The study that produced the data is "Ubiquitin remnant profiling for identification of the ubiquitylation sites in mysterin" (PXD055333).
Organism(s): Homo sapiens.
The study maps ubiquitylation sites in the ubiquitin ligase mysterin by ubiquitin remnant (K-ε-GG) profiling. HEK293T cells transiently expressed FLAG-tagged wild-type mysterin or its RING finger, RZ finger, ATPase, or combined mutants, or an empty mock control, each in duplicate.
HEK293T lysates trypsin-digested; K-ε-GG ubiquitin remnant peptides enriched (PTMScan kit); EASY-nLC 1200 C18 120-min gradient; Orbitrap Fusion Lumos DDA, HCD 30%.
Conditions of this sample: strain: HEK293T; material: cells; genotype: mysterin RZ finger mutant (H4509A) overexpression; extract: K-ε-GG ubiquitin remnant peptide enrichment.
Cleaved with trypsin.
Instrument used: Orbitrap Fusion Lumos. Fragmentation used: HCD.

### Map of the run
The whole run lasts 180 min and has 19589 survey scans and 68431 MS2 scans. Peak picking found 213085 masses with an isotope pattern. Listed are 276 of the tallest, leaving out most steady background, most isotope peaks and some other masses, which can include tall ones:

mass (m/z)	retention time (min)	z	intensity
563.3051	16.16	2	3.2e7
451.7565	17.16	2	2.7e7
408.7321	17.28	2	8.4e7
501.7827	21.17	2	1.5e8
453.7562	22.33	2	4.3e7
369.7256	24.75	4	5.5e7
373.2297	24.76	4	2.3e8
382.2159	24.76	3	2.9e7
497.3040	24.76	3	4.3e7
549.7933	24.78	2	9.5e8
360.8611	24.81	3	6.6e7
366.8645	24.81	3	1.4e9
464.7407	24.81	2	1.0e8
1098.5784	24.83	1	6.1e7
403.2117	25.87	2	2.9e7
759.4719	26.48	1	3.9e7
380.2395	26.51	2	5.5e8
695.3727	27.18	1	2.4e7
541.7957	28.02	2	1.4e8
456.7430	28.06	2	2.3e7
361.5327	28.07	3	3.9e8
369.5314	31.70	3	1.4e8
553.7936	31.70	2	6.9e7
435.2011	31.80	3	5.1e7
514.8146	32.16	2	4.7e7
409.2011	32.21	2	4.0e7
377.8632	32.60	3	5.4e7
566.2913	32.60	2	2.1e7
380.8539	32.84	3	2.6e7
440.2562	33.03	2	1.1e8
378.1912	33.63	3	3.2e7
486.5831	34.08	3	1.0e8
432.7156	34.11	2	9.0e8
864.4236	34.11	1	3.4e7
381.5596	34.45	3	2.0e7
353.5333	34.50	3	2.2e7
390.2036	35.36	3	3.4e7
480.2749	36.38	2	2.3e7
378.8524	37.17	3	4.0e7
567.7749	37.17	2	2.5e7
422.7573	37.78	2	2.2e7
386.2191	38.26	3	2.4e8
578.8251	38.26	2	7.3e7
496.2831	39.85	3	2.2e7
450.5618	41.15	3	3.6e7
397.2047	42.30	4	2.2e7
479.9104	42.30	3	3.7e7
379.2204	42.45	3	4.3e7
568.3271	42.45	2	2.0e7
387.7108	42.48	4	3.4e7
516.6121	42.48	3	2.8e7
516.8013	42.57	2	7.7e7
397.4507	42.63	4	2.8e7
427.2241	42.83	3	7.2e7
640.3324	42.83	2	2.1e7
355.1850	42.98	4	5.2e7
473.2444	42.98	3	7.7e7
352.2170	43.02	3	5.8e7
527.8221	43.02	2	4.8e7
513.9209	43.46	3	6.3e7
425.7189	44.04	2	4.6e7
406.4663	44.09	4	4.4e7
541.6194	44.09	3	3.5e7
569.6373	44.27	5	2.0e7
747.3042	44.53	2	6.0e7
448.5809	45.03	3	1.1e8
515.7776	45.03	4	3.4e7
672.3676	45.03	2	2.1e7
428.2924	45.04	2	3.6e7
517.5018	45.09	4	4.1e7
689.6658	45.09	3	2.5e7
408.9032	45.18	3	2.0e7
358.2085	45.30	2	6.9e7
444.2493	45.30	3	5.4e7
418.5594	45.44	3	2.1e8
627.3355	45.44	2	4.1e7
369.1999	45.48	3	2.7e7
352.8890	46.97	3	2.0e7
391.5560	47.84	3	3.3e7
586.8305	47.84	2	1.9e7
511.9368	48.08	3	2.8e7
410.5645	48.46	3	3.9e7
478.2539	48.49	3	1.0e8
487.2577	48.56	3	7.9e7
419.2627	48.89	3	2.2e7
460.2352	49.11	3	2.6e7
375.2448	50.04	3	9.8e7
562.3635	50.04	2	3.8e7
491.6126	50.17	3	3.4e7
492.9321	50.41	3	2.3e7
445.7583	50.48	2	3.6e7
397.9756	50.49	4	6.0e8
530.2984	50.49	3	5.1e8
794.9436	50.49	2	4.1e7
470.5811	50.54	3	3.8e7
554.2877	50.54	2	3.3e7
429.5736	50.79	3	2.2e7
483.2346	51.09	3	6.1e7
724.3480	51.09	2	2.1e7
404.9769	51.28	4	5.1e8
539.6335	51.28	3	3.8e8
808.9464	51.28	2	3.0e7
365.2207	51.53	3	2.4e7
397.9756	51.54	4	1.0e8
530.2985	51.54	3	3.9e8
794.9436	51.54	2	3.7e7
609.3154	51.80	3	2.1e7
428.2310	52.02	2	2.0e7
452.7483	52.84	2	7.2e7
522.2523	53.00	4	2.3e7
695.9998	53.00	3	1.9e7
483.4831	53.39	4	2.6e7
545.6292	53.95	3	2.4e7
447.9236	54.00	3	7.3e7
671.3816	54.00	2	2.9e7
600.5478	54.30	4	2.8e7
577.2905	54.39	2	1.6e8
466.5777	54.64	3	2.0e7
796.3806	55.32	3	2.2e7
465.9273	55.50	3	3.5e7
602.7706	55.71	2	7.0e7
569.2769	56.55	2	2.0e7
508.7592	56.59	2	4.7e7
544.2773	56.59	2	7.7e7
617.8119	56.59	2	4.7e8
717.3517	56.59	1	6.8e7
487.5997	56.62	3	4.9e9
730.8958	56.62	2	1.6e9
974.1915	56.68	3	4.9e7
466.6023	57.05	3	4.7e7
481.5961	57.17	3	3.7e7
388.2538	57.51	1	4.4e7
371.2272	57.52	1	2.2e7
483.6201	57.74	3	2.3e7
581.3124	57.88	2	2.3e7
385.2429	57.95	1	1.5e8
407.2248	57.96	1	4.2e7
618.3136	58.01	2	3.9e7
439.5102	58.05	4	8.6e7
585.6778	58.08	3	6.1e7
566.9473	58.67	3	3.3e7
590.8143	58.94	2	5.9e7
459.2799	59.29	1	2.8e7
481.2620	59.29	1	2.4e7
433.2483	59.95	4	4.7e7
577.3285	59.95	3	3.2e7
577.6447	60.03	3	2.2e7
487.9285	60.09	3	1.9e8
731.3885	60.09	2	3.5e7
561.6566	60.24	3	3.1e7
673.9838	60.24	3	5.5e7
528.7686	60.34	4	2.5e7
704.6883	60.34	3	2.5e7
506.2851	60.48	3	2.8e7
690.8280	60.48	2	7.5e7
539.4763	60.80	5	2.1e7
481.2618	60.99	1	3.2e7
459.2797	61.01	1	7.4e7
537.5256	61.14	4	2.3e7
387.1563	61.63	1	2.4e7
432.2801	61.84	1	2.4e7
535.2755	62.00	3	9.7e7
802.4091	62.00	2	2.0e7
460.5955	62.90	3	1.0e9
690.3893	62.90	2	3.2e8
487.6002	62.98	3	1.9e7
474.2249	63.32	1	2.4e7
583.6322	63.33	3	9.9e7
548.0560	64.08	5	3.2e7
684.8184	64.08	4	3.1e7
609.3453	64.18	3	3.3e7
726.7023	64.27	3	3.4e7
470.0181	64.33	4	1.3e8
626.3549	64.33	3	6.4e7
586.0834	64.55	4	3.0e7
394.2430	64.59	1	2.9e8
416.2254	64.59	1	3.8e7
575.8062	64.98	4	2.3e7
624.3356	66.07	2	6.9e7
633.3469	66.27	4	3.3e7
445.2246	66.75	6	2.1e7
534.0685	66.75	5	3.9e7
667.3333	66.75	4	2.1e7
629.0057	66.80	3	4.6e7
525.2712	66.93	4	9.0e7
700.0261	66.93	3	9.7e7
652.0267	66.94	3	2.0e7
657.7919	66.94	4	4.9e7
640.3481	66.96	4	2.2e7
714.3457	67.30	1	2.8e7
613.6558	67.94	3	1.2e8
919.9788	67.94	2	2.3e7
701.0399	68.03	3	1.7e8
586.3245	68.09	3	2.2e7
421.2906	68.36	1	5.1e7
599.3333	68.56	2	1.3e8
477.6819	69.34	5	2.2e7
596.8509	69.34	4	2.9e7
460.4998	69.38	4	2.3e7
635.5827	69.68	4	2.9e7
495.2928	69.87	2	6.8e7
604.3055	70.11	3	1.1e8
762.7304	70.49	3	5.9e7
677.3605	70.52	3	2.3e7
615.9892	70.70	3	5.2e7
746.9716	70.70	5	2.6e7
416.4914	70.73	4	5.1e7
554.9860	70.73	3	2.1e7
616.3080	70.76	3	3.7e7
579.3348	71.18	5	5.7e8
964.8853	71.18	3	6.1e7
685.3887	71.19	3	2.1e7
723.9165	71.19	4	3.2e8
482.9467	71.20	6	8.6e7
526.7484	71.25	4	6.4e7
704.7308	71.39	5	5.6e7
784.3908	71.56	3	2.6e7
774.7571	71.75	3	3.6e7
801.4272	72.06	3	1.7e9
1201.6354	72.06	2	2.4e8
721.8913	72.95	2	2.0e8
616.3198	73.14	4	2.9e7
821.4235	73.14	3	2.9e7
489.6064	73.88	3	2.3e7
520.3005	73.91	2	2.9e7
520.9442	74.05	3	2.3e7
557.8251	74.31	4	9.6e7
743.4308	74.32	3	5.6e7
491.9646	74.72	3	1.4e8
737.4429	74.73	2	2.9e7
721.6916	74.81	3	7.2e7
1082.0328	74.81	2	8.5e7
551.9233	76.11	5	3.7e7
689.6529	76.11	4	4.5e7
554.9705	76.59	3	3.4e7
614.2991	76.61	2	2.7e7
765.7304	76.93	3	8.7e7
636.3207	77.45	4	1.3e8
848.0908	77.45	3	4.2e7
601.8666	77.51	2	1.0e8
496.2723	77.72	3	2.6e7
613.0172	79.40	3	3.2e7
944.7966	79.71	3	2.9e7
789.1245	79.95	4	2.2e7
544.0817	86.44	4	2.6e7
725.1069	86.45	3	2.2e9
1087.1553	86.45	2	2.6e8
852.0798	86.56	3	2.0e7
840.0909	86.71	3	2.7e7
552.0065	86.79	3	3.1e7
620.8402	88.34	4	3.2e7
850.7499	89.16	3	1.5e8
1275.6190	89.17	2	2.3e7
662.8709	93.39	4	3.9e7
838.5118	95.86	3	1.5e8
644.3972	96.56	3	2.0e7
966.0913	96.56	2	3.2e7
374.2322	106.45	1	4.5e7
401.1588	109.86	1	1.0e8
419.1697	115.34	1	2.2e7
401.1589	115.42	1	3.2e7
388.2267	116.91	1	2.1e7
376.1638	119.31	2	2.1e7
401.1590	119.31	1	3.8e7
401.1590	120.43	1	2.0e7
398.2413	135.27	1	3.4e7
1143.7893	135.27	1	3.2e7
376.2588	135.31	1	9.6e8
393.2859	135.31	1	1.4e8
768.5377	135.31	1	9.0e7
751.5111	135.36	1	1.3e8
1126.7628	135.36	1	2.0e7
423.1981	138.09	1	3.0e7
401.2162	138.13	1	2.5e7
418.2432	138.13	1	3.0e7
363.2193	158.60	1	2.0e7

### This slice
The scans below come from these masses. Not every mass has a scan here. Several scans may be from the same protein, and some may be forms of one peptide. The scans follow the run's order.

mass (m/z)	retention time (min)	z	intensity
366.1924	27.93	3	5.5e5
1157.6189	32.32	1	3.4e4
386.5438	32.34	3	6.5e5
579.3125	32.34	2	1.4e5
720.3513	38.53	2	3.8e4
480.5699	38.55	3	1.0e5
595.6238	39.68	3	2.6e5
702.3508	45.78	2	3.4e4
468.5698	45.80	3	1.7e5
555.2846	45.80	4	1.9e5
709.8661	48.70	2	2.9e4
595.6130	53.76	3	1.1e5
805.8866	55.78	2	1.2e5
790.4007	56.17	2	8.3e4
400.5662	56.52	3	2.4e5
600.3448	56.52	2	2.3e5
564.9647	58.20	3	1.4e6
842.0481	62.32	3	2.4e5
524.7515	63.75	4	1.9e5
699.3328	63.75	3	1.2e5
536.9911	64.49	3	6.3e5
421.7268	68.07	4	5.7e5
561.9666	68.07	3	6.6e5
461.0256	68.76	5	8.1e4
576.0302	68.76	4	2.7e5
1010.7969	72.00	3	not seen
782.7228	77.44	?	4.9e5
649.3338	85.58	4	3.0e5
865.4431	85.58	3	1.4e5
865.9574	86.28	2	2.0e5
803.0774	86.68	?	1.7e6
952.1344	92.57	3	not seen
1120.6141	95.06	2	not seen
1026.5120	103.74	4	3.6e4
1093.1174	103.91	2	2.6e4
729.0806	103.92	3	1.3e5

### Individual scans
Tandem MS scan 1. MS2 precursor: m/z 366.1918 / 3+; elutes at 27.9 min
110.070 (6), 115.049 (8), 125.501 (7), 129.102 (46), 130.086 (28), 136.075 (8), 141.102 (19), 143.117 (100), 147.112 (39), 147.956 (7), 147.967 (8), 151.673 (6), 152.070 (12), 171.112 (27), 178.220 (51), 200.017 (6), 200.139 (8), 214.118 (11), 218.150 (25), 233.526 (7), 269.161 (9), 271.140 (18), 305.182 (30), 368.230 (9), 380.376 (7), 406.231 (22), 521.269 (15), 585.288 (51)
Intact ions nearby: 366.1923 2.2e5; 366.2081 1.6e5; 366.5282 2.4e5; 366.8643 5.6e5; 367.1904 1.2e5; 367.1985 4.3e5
Leading candidate: unidentified

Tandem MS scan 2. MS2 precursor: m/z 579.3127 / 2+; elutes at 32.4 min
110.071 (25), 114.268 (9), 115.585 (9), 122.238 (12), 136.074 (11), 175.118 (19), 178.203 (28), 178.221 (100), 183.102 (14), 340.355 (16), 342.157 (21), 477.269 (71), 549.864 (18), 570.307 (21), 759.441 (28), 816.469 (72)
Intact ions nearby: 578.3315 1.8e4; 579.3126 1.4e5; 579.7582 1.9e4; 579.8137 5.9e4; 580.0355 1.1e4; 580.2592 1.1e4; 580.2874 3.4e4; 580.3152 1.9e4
Leading candidate: FGHGSAK[+114.0429]LAR
P(correct): 90%
Source protein: ATP-binding cassette sub-family F member 2 (ABCF2, Q9UG63)
Peak labels:
110.071 → imm(H)
175.118 → y1
342.157 → b3
477.269 → y8²⁺
570.307 → precursor-H2O²⁺
759.441 → y6
816.469 → y7

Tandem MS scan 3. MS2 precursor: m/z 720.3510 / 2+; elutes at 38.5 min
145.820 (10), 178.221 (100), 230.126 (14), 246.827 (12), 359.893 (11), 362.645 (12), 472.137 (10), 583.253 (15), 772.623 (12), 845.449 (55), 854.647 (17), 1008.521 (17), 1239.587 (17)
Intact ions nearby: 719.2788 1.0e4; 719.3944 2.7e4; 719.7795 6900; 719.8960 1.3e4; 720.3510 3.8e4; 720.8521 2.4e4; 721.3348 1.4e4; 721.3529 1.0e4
Leading candidate: TVAC[+57.0215]YPEK[+114.0429]TTR
P(correct): 90%
Source protein: Sestrin-2 (SESN2, P58004)
Peak labels:
845.449 → y6
1008.521 → y7
1239.587 → y9

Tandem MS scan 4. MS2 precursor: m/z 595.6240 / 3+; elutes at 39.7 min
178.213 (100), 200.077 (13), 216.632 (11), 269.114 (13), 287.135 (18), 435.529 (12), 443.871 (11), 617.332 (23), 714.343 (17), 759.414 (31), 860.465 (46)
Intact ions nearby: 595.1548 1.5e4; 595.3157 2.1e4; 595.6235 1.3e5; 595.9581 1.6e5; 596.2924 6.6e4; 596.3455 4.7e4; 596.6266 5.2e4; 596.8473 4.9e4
Leading candidate: TGQAPGYSYTAANK[+114.0429]NK
P(correct): 90%
Source protein: Cytochrome c (CYCS, P99999)
Peak labels:
287.135 → b3
617.332 → y4
714.343 → y12²⁺
759.414 → y6
860.465 → y7

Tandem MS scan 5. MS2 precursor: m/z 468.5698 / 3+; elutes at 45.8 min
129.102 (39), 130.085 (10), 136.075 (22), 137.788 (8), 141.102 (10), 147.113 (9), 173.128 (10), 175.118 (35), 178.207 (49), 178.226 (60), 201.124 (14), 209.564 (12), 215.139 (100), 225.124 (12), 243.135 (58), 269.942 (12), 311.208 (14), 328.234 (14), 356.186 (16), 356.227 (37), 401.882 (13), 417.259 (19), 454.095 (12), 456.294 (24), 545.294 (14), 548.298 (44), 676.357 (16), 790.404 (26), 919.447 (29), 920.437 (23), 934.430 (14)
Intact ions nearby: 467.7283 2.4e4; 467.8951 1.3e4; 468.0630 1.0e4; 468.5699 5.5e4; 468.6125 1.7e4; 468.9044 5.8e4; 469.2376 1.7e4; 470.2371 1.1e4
Leading candidate: LELEENQMK[+114.0429]R
P(correct): 99%
Source protein: ATP-binding cassette sub-family F member 2 (ABCF2, Q9UG63)
Peak labels:
175.118 → y1
215.139 → a2
225.124 → b2-H2O
243.135 → b2
417.259 → y2
548.298 → y3
676.357 → y4
790.404 → y5
919.447 → y6

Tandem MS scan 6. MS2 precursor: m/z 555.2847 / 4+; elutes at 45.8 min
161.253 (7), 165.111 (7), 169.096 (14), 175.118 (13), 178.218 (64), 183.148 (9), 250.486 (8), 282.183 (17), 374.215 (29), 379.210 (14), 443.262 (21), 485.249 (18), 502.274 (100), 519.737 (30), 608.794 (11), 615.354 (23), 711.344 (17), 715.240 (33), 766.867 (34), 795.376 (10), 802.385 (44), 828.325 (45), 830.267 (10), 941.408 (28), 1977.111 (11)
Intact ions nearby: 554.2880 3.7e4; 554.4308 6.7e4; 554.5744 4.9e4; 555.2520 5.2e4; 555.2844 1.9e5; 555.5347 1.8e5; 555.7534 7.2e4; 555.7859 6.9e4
Leading candidate: LQHLK[+114.0429]ESHEMGQALQQAR
P(correct): 90%
Source protein: Sperm-associated antigen 5 (SPAG5, Q96R06)
Peak labels:
175.118 → y1
374.215 → y3
379.210 → b3
485.249 → y4-NH3
502.274 → y4
615.354 → y5
766.867 → b12²⁺
802.385 → b13²⁺

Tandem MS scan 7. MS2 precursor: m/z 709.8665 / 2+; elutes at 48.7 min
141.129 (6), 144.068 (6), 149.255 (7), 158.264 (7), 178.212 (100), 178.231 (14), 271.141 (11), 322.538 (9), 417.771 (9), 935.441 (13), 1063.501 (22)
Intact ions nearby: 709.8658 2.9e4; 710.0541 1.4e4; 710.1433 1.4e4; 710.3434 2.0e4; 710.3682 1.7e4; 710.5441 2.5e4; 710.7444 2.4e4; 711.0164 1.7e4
Leading candidate: LK[+114.0429]QQLMQMER
P(correct): 60%
Source protein: Protein bicaudal D homolog 2 (BICD2, Q8TD16), if the peptide is right
Peak labels:
935.441 → y7
1063.501 → y8

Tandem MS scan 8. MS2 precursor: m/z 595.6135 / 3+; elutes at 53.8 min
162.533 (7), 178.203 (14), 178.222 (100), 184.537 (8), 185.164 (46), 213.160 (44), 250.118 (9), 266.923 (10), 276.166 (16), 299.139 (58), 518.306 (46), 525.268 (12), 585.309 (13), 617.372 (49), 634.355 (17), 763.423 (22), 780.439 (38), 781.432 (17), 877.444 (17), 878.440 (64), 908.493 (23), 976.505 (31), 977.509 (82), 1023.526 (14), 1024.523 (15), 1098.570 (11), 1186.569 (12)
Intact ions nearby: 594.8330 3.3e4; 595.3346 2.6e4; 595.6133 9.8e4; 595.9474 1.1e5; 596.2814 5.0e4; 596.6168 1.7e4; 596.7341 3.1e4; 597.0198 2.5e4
Leading candidate: YYTGNYDQYVK[+114.0429]TR
P(correct): 99%
Source protein: ATP-binding cassette sub-family F member 2 (ABCF2, Q9UG63)
Peak labels:
276.166 → y2
299.139 → a2
518.306 → y3
617.372 → y4
763.423 → y5-NH3
780.439 → y5
908.493 → y6
1023.526 → y7
1024.523 → y7 13C
1186.569 → y8

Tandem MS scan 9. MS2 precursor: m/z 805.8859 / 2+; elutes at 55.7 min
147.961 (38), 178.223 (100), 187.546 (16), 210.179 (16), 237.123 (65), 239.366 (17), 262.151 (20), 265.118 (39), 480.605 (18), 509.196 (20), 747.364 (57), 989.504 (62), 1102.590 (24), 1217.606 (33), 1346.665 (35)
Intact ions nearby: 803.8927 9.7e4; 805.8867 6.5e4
Leading candidate: TYEDIK[+114.0429]ENLESR
P(correct): 99%
Source protein: 3-mercaptopyruvate sulfurtransferase (MPST, P25325)
Peak labels:
237.123 → a2
262.151 → y2
265.118 → b2
509.196 → b4
747.364 → y6
989.504 → y7
1102.590 → y8
1217.606 → y9
1346.665 → y10

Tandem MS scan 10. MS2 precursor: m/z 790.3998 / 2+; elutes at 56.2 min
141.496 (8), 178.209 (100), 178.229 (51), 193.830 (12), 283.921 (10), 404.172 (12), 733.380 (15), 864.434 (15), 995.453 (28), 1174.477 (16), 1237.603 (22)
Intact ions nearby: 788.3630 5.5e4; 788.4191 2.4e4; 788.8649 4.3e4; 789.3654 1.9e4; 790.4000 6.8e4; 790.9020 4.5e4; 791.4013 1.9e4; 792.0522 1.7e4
Leading candidate: TLQK[+114.0429]MMASGLTER
P(correct): 90%
Source protein: ATP-binding cassette sub-family F member 2 (ABCF2, Q9UG63)
Peak labels:
733.380 → y7
864.434 → y8
995.453 → y9
1237.603 → y10

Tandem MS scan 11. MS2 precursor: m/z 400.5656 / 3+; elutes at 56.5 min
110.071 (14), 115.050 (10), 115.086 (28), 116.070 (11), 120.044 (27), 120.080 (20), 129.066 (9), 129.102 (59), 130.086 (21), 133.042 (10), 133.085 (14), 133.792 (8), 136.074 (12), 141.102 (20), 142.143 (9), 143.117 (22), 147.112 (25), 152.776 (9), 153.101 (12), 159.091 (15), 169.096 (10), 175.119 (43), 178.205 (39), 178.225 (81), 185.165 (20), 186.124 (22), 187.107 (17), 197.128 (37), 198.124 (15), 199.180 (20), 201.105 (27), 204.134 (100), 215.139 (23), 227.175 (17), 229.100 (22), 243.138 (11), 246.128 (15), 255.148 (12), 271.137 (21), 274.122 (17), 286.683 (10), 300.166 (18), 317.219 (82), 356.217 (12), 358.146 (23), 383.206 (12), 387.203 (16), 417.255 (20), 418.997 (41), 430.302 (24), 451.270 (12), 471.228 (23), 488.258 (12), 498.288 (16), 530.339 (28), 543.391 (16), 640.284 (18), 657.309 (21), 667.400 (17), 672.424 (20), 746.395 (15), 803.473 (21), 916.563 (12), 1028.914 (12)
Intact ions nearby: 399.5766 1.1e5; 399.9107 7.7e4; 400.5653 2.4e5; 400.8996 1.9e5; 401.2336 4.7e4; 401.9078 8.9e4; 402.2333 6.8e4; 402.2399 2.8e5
Leading candidate: GK[+114.0429]PMELIIGK
P(correct): 99%
Source protein: AH receptor-interacting protein (AIP, O00170)
Peak labels:
129.102 → y1-H2O
130.086 → y1-NH3
147.112 → y1
186.124 → y2-H2O
187.107 → y2-NH3
204.134 → y2
300.166 → b2
317.219 → y3
356.217 → internal ELI
430.302 → y4
471.228 → internal PMEL
543.391 → y5
640.284 → b5-NH3
657.309 → b5
672.424 → y6
803.473 → y7

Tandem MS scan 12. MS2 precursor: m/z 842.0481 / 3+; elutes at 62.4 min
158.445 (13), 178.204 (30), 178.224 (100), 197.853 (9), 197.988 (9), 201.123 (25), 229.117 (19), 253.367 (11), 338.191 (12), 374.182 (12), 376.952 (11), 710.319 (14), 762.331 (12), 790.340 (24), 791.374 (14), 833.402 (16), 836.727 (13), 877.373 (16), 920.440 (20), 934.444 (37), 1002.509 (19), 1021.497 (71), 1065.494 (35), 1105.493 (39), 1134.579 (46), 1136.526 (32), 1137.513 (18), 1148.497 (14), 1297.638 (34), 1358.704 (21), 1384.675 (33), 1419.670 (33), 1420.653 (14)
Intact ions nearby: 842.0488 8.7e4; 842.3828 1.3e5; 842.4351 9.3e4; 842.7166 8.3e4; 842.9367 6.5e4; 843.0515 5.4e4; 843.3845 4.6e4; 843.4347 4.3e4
Leading candidate: VESPGTYQQDPWAMTDEEK[+114.0429]AK
P(correct): 85%
Source protein: AH receptor-interacting protein (AIP, O00170)
Peak labels:
201.123 → a2
229.117 → b2
710.319 → y11²⁺
833.402 → y6
934.444 → y7
1065.494 → y8
1105.493 → b10
1136.526 → y9
1148.497 → y19²⁺
1419.670 → y11

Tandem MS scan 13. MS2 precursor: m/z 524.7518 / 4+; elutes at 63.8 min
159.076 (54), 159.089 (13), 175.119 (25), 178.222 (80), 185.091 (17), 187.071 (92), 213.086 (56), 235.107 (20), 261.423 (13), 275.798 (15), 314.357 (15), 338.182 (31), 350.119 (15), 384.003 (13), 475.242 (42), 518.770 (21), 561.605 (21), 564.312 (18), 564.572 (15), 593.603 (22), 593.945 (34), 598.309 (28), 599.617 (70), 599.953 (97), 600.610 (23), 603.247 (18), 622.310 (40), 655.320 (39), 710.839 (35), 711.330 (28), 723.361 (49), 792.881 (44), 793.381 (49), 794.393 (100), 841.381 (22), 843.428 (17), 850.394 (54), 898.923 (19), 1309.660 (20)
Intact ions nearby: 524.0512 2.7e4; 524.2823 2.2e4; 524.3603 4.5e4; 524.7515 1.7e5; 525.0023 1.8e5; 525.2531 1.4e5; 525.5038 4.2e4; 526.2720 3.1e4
Leading candidate: GELPDFQDGTK[+114.0429]ATFHYR
P(correct): 99%
Source protein: AH receptor-interacting protein (AIP, O00170)
Peak labels:
159.076 → a2
175.119 → y1
185.091 → internal PD-CO
187.071 → b2
213.086 → internal PD
338.182 → y2
475.242 → y3
518.770 → y7²⁺
599.617 → y14³⁺
599.953 → y14³⁺ 13C
622.310 → y4
655.320 → y10²⁺
710.839 → y11-NH3²⁺
723.361 → y5
792.881 → y12²⁺
793.381 → y12²⁺ 13C
794.393 → y6
841.381 → y13-H2O²⁺
850.394 → y13²⁺
898.923 → y14²⁺

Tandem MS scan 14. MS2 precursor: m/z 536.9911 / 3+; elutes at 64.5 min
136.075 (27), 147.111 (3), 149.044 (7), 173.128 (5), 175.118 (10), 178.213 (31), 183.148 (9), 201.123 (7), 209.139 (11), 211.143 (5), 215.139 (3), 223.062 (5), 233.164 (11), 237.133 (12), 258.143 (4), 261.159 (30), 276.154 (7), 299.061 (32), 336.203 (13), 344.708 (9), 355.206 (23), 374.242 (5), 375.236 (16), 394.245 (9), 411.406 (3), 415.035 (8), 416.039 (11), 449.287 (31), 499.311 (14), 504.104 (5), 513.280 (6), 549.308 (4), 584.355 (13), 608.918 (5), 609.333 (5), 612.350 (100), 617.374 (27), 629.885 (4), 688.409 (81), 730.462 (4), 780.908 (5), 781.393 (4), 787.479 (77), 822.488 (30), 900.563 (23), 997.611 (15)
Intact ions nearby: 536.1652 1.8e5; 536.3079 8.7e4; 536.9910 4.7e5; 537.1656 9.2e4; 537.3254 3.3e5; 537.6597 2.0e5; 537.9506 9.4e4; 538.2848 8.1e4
Leading candidate: HVVLYPLVAK[+114.0429]SLR
P(correct): 99%
Source protein: AH receptor-interacting protein (AIP, O00170)
Peak labels:
136.075 → imm(Y)
173.128 → internal SL-CO
175.118 → y1
183.148 → internal PL-CO
201.123 → internal SL
209.139 → a2
211.143 → internal PL
237.133 → b2
336.203 → b3
344.708 → y5²⁺
355.206 → b6²⁺
375.236 → y3
394.245 → y6²⁺
449.287 → b4
499.311 → y8²⁺
584.355 → a5
612.350 → b5
617.374 → y4
688.409 → y5
787.479 → y6
822.488 → b7
900.563 → y7
997.611 → y8

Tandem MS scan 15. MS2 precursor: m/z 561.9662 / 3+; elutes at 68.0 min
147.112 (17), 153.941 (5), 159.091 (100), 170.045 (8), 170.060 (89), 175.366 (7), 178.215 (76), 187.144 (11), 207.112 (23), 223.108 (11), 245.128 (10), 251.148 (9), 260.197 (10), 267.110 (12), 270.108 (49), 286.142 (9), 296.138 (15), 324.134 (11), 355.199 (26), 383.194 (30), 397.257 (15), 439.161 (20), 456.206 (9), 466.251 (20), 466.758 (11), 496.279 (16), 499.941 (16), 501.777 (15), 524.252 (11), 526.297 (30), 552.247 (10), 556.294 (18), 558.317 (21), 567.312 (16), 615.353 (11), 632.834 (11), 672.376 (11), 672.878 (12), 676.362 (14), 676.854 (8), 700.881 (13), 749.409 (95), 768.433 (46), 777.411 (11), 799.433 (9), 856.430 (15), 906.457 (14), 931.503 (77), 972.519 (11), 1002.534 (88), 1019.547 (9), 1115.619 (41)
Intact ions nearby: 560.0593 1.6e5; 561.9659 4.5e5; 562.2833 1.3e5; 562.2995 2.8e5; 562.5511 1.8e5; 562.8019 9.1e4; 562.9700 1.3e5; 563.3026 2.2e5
Leading candidate: WPGDILAYK[+114.0429]EHLK
P(correct): 99%
Source protein: ATP-binding cassette sub-family F member 2 (ABCF2, Q9UG63)
Peak labels:
147.112 → y1
159.091 → imm(W)
260.197 → y2
267.110 → internal EH
270.108 → internal PGD
286.142 → internal GDI
383.194 → internal PGDI
397.257 → y3
466.251 → y6²⁺
496.279 → internal PGDIL
499.941 → y12³⁺
501.777 → y7²⁺
526.297 → y4
556.294 → precursor-NH3³⁺
558.317 → y8²⁺
567.312 → internal PGDILA
672.376 → y10²⁺
672.878 → y10²⁺ 13C
700.881 → y11²⁺
749.409 → y12²⁺
768.433 → y5
931.503 → y6
1002.534 → y7
1115.619 → y8

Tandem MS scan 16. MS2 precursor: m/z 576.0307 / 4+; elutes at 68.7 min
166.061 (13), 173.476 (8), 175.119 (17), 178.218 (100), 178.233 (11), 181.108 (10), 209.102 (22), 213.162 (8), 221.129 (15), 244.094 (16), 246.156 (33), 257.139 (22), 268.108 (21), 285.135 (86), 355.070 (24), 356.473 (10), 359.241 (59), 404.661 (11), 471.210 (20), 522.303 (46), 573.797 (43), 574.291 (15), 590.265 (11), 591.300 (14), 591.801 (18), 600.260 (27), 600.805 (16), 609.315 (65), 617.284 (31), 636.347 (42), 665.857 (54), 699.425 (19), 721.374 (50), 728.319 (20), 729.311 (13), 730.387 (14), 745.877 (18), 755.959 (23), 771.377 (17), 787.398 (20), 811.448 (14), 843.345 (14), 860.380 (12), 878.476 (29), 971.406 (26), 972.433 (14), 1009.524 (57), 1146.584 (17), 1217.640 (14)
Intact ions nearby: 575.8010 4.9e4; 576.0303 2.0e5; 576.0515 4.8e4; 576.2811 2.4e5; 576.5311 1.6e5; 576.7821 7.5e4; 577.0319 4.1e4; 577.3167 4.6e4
Leading candidate: FHWEQDQIAHMK[+114.0429]NYIAR
P(correct): 99%
Source protein: ATP-binding cassette sub-family F member 2 (ABCF2, Q9UG63)
Peak labels:
175.119 → y1
181.108 → internal AH-CO
209.102 → internal AH
244.094 → internal QD
246.156 → y2
257.139 → a2
285.135 → b2
359.241 → y3
471.210 → b3
522.303 → y4
573.797 → y8²⁺
600.260 → b4
600.805 → y9-NH3²⁺
609.315 → y9²⁺
636.347 → y5
665.857 → y10²⁺
721.374 → y11-NH3²⁺
728.319 → b5
787.398 → y12²⁺
843.345 → b6
878.476 → y6
971.406 → b7
1009.524 → y7
1146.584 → y8

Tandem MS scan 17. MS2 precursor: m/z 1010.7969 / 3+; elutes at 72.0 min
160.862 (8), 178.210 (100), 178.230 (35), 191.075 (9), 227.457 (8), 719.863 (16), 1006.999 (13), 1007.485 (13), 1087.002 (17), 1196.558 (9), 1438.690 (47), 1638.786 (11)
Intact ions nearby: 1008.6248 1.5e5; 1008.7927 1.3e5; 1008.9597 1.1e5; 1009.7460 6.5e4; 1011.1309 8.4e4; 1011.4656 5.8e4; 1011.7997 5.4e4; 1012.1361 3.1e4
Leading candidate: EADTDVQVC[+57.0215]PNYSIPQKTDSYFNPK[+114.0429]
P(correct): 30%
Other contenders: EADTDVQVC[+57.0215]PNYSIPQK[+114.0429]TDSYFNPK 30%
Source protein: tRNA (guanine(27)-N(2))-dimethyltransferase (TRMT1L, Q7Z2T5), if the peptide is right
Peak labels (best match):
719.863 → y11²⁺
1006.999 → y16²⁺
1087.002 → y17²⁺
1196.558 → y9-NH3
1438.690 → y11
1638.786 → y13

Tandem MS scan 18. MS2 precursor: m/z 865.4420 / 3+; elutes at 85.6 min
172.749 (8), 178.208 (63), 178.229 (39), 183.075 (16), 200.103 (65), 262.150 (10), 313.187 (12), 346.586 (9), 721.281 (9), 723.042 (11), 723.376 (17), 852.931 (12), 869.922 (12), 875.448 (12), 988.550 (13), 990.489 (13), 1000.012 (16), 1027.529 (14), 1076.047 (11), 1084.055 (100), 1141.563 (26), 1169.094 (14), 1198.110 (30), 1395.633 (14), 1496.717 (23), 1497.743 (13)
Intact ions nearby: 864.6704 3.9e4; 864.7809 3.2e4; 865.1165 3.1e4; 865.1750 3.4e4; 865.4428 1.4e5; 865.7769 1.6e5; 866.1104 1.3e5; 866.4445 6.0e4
Leading candidate: AQLDPAFIK[+114.0429]TYEDIKENLESR
P(correct): 90%
Source protein: 3-mercaptopyruvate sulfurtransferase (MPST, P25325)
Peak labels:
183.075 → b2-NH3
200.103 → b2
262.150 → y2
313.187 → b3
869.922 → y13²⁺
875.448 → y7
988.550 → y8
1000.012 → y15²⁺
1084.055 → y17²⁺
1141.563 → y18²⁺
1198.110 → y19²⁺
1496.717 → y12

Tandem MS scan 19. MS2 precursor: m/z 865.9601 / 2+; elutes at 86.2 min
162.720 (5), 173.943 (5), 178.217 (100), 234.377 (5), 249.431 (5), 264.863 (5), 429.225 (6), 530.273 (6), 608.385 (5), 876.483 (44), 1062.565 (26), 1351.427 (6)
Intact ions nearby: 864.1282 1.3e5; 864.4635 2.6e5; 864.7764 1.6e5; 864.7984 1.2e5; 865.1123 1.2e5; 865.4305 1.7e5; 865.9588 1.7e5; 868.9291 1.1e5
Leading candidate: [-17.0265]-QTITK[+114.0429]WPGDILAYK
P(correct): 60%
Source protein: ATP-binding cassette sub-family F member 2 (ABCF2, Q9UG63), if the peptide is right
Peak labels:
530.273 → internal TK[+114.0429]W
876.483 → y8
1062.565 → y9

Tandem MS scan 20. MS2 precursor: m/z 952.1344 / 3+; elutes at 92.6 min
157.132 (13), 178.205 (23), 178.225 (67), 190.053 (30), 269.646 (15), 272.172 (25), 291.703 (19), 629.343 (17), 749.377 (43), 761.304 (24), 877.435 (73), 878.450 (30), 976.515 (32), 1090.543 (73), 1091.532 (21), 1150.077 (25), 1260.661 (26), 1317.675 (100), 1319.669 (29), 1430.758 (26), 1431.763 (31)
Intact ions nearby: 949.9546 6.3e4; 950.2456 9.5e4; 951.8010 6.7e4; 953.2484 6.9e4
Leading candidate: no reliable match

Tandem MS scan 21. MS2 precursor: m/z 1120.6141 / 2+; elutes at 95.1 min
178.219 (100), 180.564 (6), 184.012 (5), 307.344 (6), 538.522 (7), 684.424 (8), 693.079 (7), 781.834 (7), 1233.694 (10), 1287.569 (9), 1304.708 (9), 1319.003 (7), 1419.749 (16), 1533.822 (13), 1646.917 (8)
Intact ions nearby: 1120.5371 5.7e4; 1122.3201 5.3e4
Leading candidate: AGQPLQLLDASWYLPK[+114.0429]LGR
P(correct): 60%
Source protein: 3-mercaptopyruvate sulfurtransferase (MPST, P25325), if the peptide is right
Peak labels:
684.424 → y5
1233.694 → y9
1304.708 → y10
1419.749 → y11

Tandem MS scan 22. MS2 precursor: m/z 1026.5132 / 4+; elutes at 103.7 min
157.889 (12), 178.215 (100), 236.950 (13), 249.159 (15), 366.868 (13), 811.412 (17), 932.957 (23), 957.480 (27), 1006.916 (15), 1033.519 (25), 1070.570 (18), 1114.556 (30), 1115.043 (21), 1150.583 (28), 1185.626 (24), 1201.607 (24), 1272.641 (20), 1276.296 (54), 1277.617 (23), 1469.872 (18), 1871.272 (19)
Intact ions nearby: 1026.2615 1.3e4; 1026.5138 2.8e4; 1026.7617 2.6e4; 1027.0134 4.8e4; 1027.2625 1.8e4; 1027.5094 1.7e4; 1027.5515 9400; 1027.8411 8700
Leading candidate: LYPEGGQLLDEK[+114.0429]FQAAYSLTYNTIAMHSGVDTSVLR at M+1
P(correct): 55%
Source protein: Sestrin-2 (SESN2, P58004), if the peptide is right
Peak labels:
249.159 → a2
932.957 → y17²⁺
1070.570 → y10
1114.556 → y20²⁺
1201.607 → y11
1272.641 → y12

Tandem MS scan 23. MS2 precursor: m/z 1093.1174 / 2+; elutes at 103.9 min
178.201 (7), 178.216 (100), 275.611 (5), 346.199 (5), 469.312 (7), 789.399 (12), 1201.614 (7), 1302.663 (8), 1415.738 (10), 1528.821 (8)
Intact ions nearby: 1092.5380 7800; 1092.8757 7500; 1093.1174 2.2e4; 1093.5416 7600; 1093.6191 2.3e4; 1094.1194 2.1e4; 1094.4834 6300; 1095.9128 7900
Leading candidate: STLLK[+114.0429]LLTGELLPTDGMIR
P(correct): 90%
Source protein: ATP-binding cassette sub-family F member 2 (ABCF2, Q9UG63)
Peak labels:
469.312 → internal LLK[+114.0429]
789.399 → y7
1201.614 → y11
1302.663 → y12
1415.738 → y13
1528.821 → y14

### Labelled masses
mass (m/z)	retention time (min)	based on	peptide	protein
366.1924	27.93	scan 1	unknown	-
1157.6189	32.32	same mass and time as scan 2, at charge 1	FGHGSAK[+114.0429]LAR	ABCF2
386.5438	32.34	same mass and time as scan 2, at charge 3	FGHGSAK[+114.0429]LAR	ABCF2
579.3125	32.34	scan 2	FGHGSAK[+114.0429]LAR	ABCF2
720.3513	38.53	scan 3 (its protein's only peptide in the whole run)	TVAC[+57.0215]YPEK[+114.0429]TTR	SESN2 (rests on one peptide)
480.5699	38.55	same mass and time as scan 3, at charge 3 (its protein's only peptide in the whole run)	TVAC[+57.0215]YPEK[+114.0429]TTR	SESN2 (rests on one peptide)
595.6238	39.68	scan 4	TGQAPGYSYTAANK[+114.0429]NK	CYCS
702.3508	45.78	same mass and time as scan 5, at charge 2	LELEENQMK[+114.0429]R	ABCF2
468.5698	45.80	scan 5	LELEENQMK[+114.0429]R	ABCF2
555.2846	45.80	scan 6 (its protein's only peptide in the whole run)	LQHLK[+114.0429]ESHEMGQALQQAR	SPAG5 (rests on one peptide)
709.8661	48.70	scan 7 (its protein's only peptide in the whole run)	LK[+114.0429]QQLMQMER (uncertain)	BICD2, if the peptide is right (rests on one peptide)
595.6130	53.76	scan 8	YYTGNYDQYVK[+114.0429]TR	ABCF2
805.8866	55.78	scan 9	TYEDIK[+114.0429]ENLESR	MPST
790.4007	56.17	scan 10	TLQK[+114.0429]MMASGLTER	ABCF2
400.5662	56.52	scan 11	GK[+114.0429]PMELIIGK	AIP
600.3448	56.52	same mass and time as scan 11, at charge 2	GK[+114.0429]PMELIIGK	AIP
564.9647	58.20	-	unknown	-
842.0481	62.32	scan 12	VESPGTYQQDPWAMTDEEK[+114.0429]AK	AIP
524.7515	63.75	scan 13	GELPDFQDGTK[+114.0429]ATFHYR	AIP
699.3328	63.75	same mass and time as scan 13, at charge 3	GELPDFQDGTK[+114.0429]ATFHYR	AIP
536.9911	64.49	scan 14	HVVLYPLVAK[+114.0429]SLR	AIP
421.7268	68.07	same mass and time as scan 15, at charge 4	WPGDILAYK[+114.0429]EHLK	ABCF2
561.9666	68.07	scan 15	WPGDILAYK[+114.0429]EHLK	ABCF2
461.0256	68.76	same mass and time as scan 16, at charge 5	FHWEQDQIAHMK[+114.0429]NYIAR	ABCF2
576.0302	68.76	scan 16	FHWEQDQIAHMK[+114.0429]NYIAR	ABCF2
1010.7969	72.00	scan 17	EADTDVQVC[+57.0215]PNYSIPQKTDSYFNPK[+114.0429] (only a guess)	TRMT1L, if the peptide is right
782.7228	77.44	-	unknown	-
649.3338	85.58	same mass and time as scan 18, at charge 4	AQLDPAFIK[+114.0429]TYEDIKENLESR	MPST
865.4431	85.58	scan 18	AQLDPAFIK[+114.0429]TYEDIKENLESR	MPST
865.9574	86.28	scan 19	[-17.0265]-QTITK[+114.0429]WPGDILAYK (uncertain)	ABCF2, if the peptide is right
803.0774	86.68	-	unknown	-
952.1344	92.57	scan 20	unknown	-
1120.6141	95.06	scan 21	AGQPLQLLDASWYLPK[+114.0429]LGR (uncertain)	MPST, if the peptide is right
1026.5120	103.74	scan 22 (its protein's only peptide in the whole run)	LYPEGGQLLDEK[+114.0429]FQAAYSLTYNTIAMHSGVDTSVLR at M+1 (uncertain)	SESN2, if the peptide is right (rests on one peptide)
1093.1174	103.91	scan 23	STLLK[+114.0429]LLTGELLPTDGMIR	ABCF2
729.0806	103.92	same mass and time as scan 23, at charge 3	STLLK[+114.0429]LLTGELLPTDGMIR	ABCF2

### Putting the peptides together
- Scans 2, 5, 8, 10, 15, 16 and 23: 7 peptides of ATP-binding cassette sub-family F member 2 (ABCF2, Q9UG63). These scans cover residues 305-354, 362-374, 437-455 and 594-606 of its 623 residues. Scan 19 may belong here too.
- Scans 9 and 18: 2 peptides of 3-mercaptopyruvate sulfurtransferase (MPST, P25325). These scans cover residues 156-176 of its 297 residues. Scan 21 may belong here too.
- Scans 11, 12, 13 and 14: 4 peptides of AH receptor-interacting protein (AIP, O00170). These scans cover residues 23-39, 57-66, 94-106 and 157-177 of its 330 residues.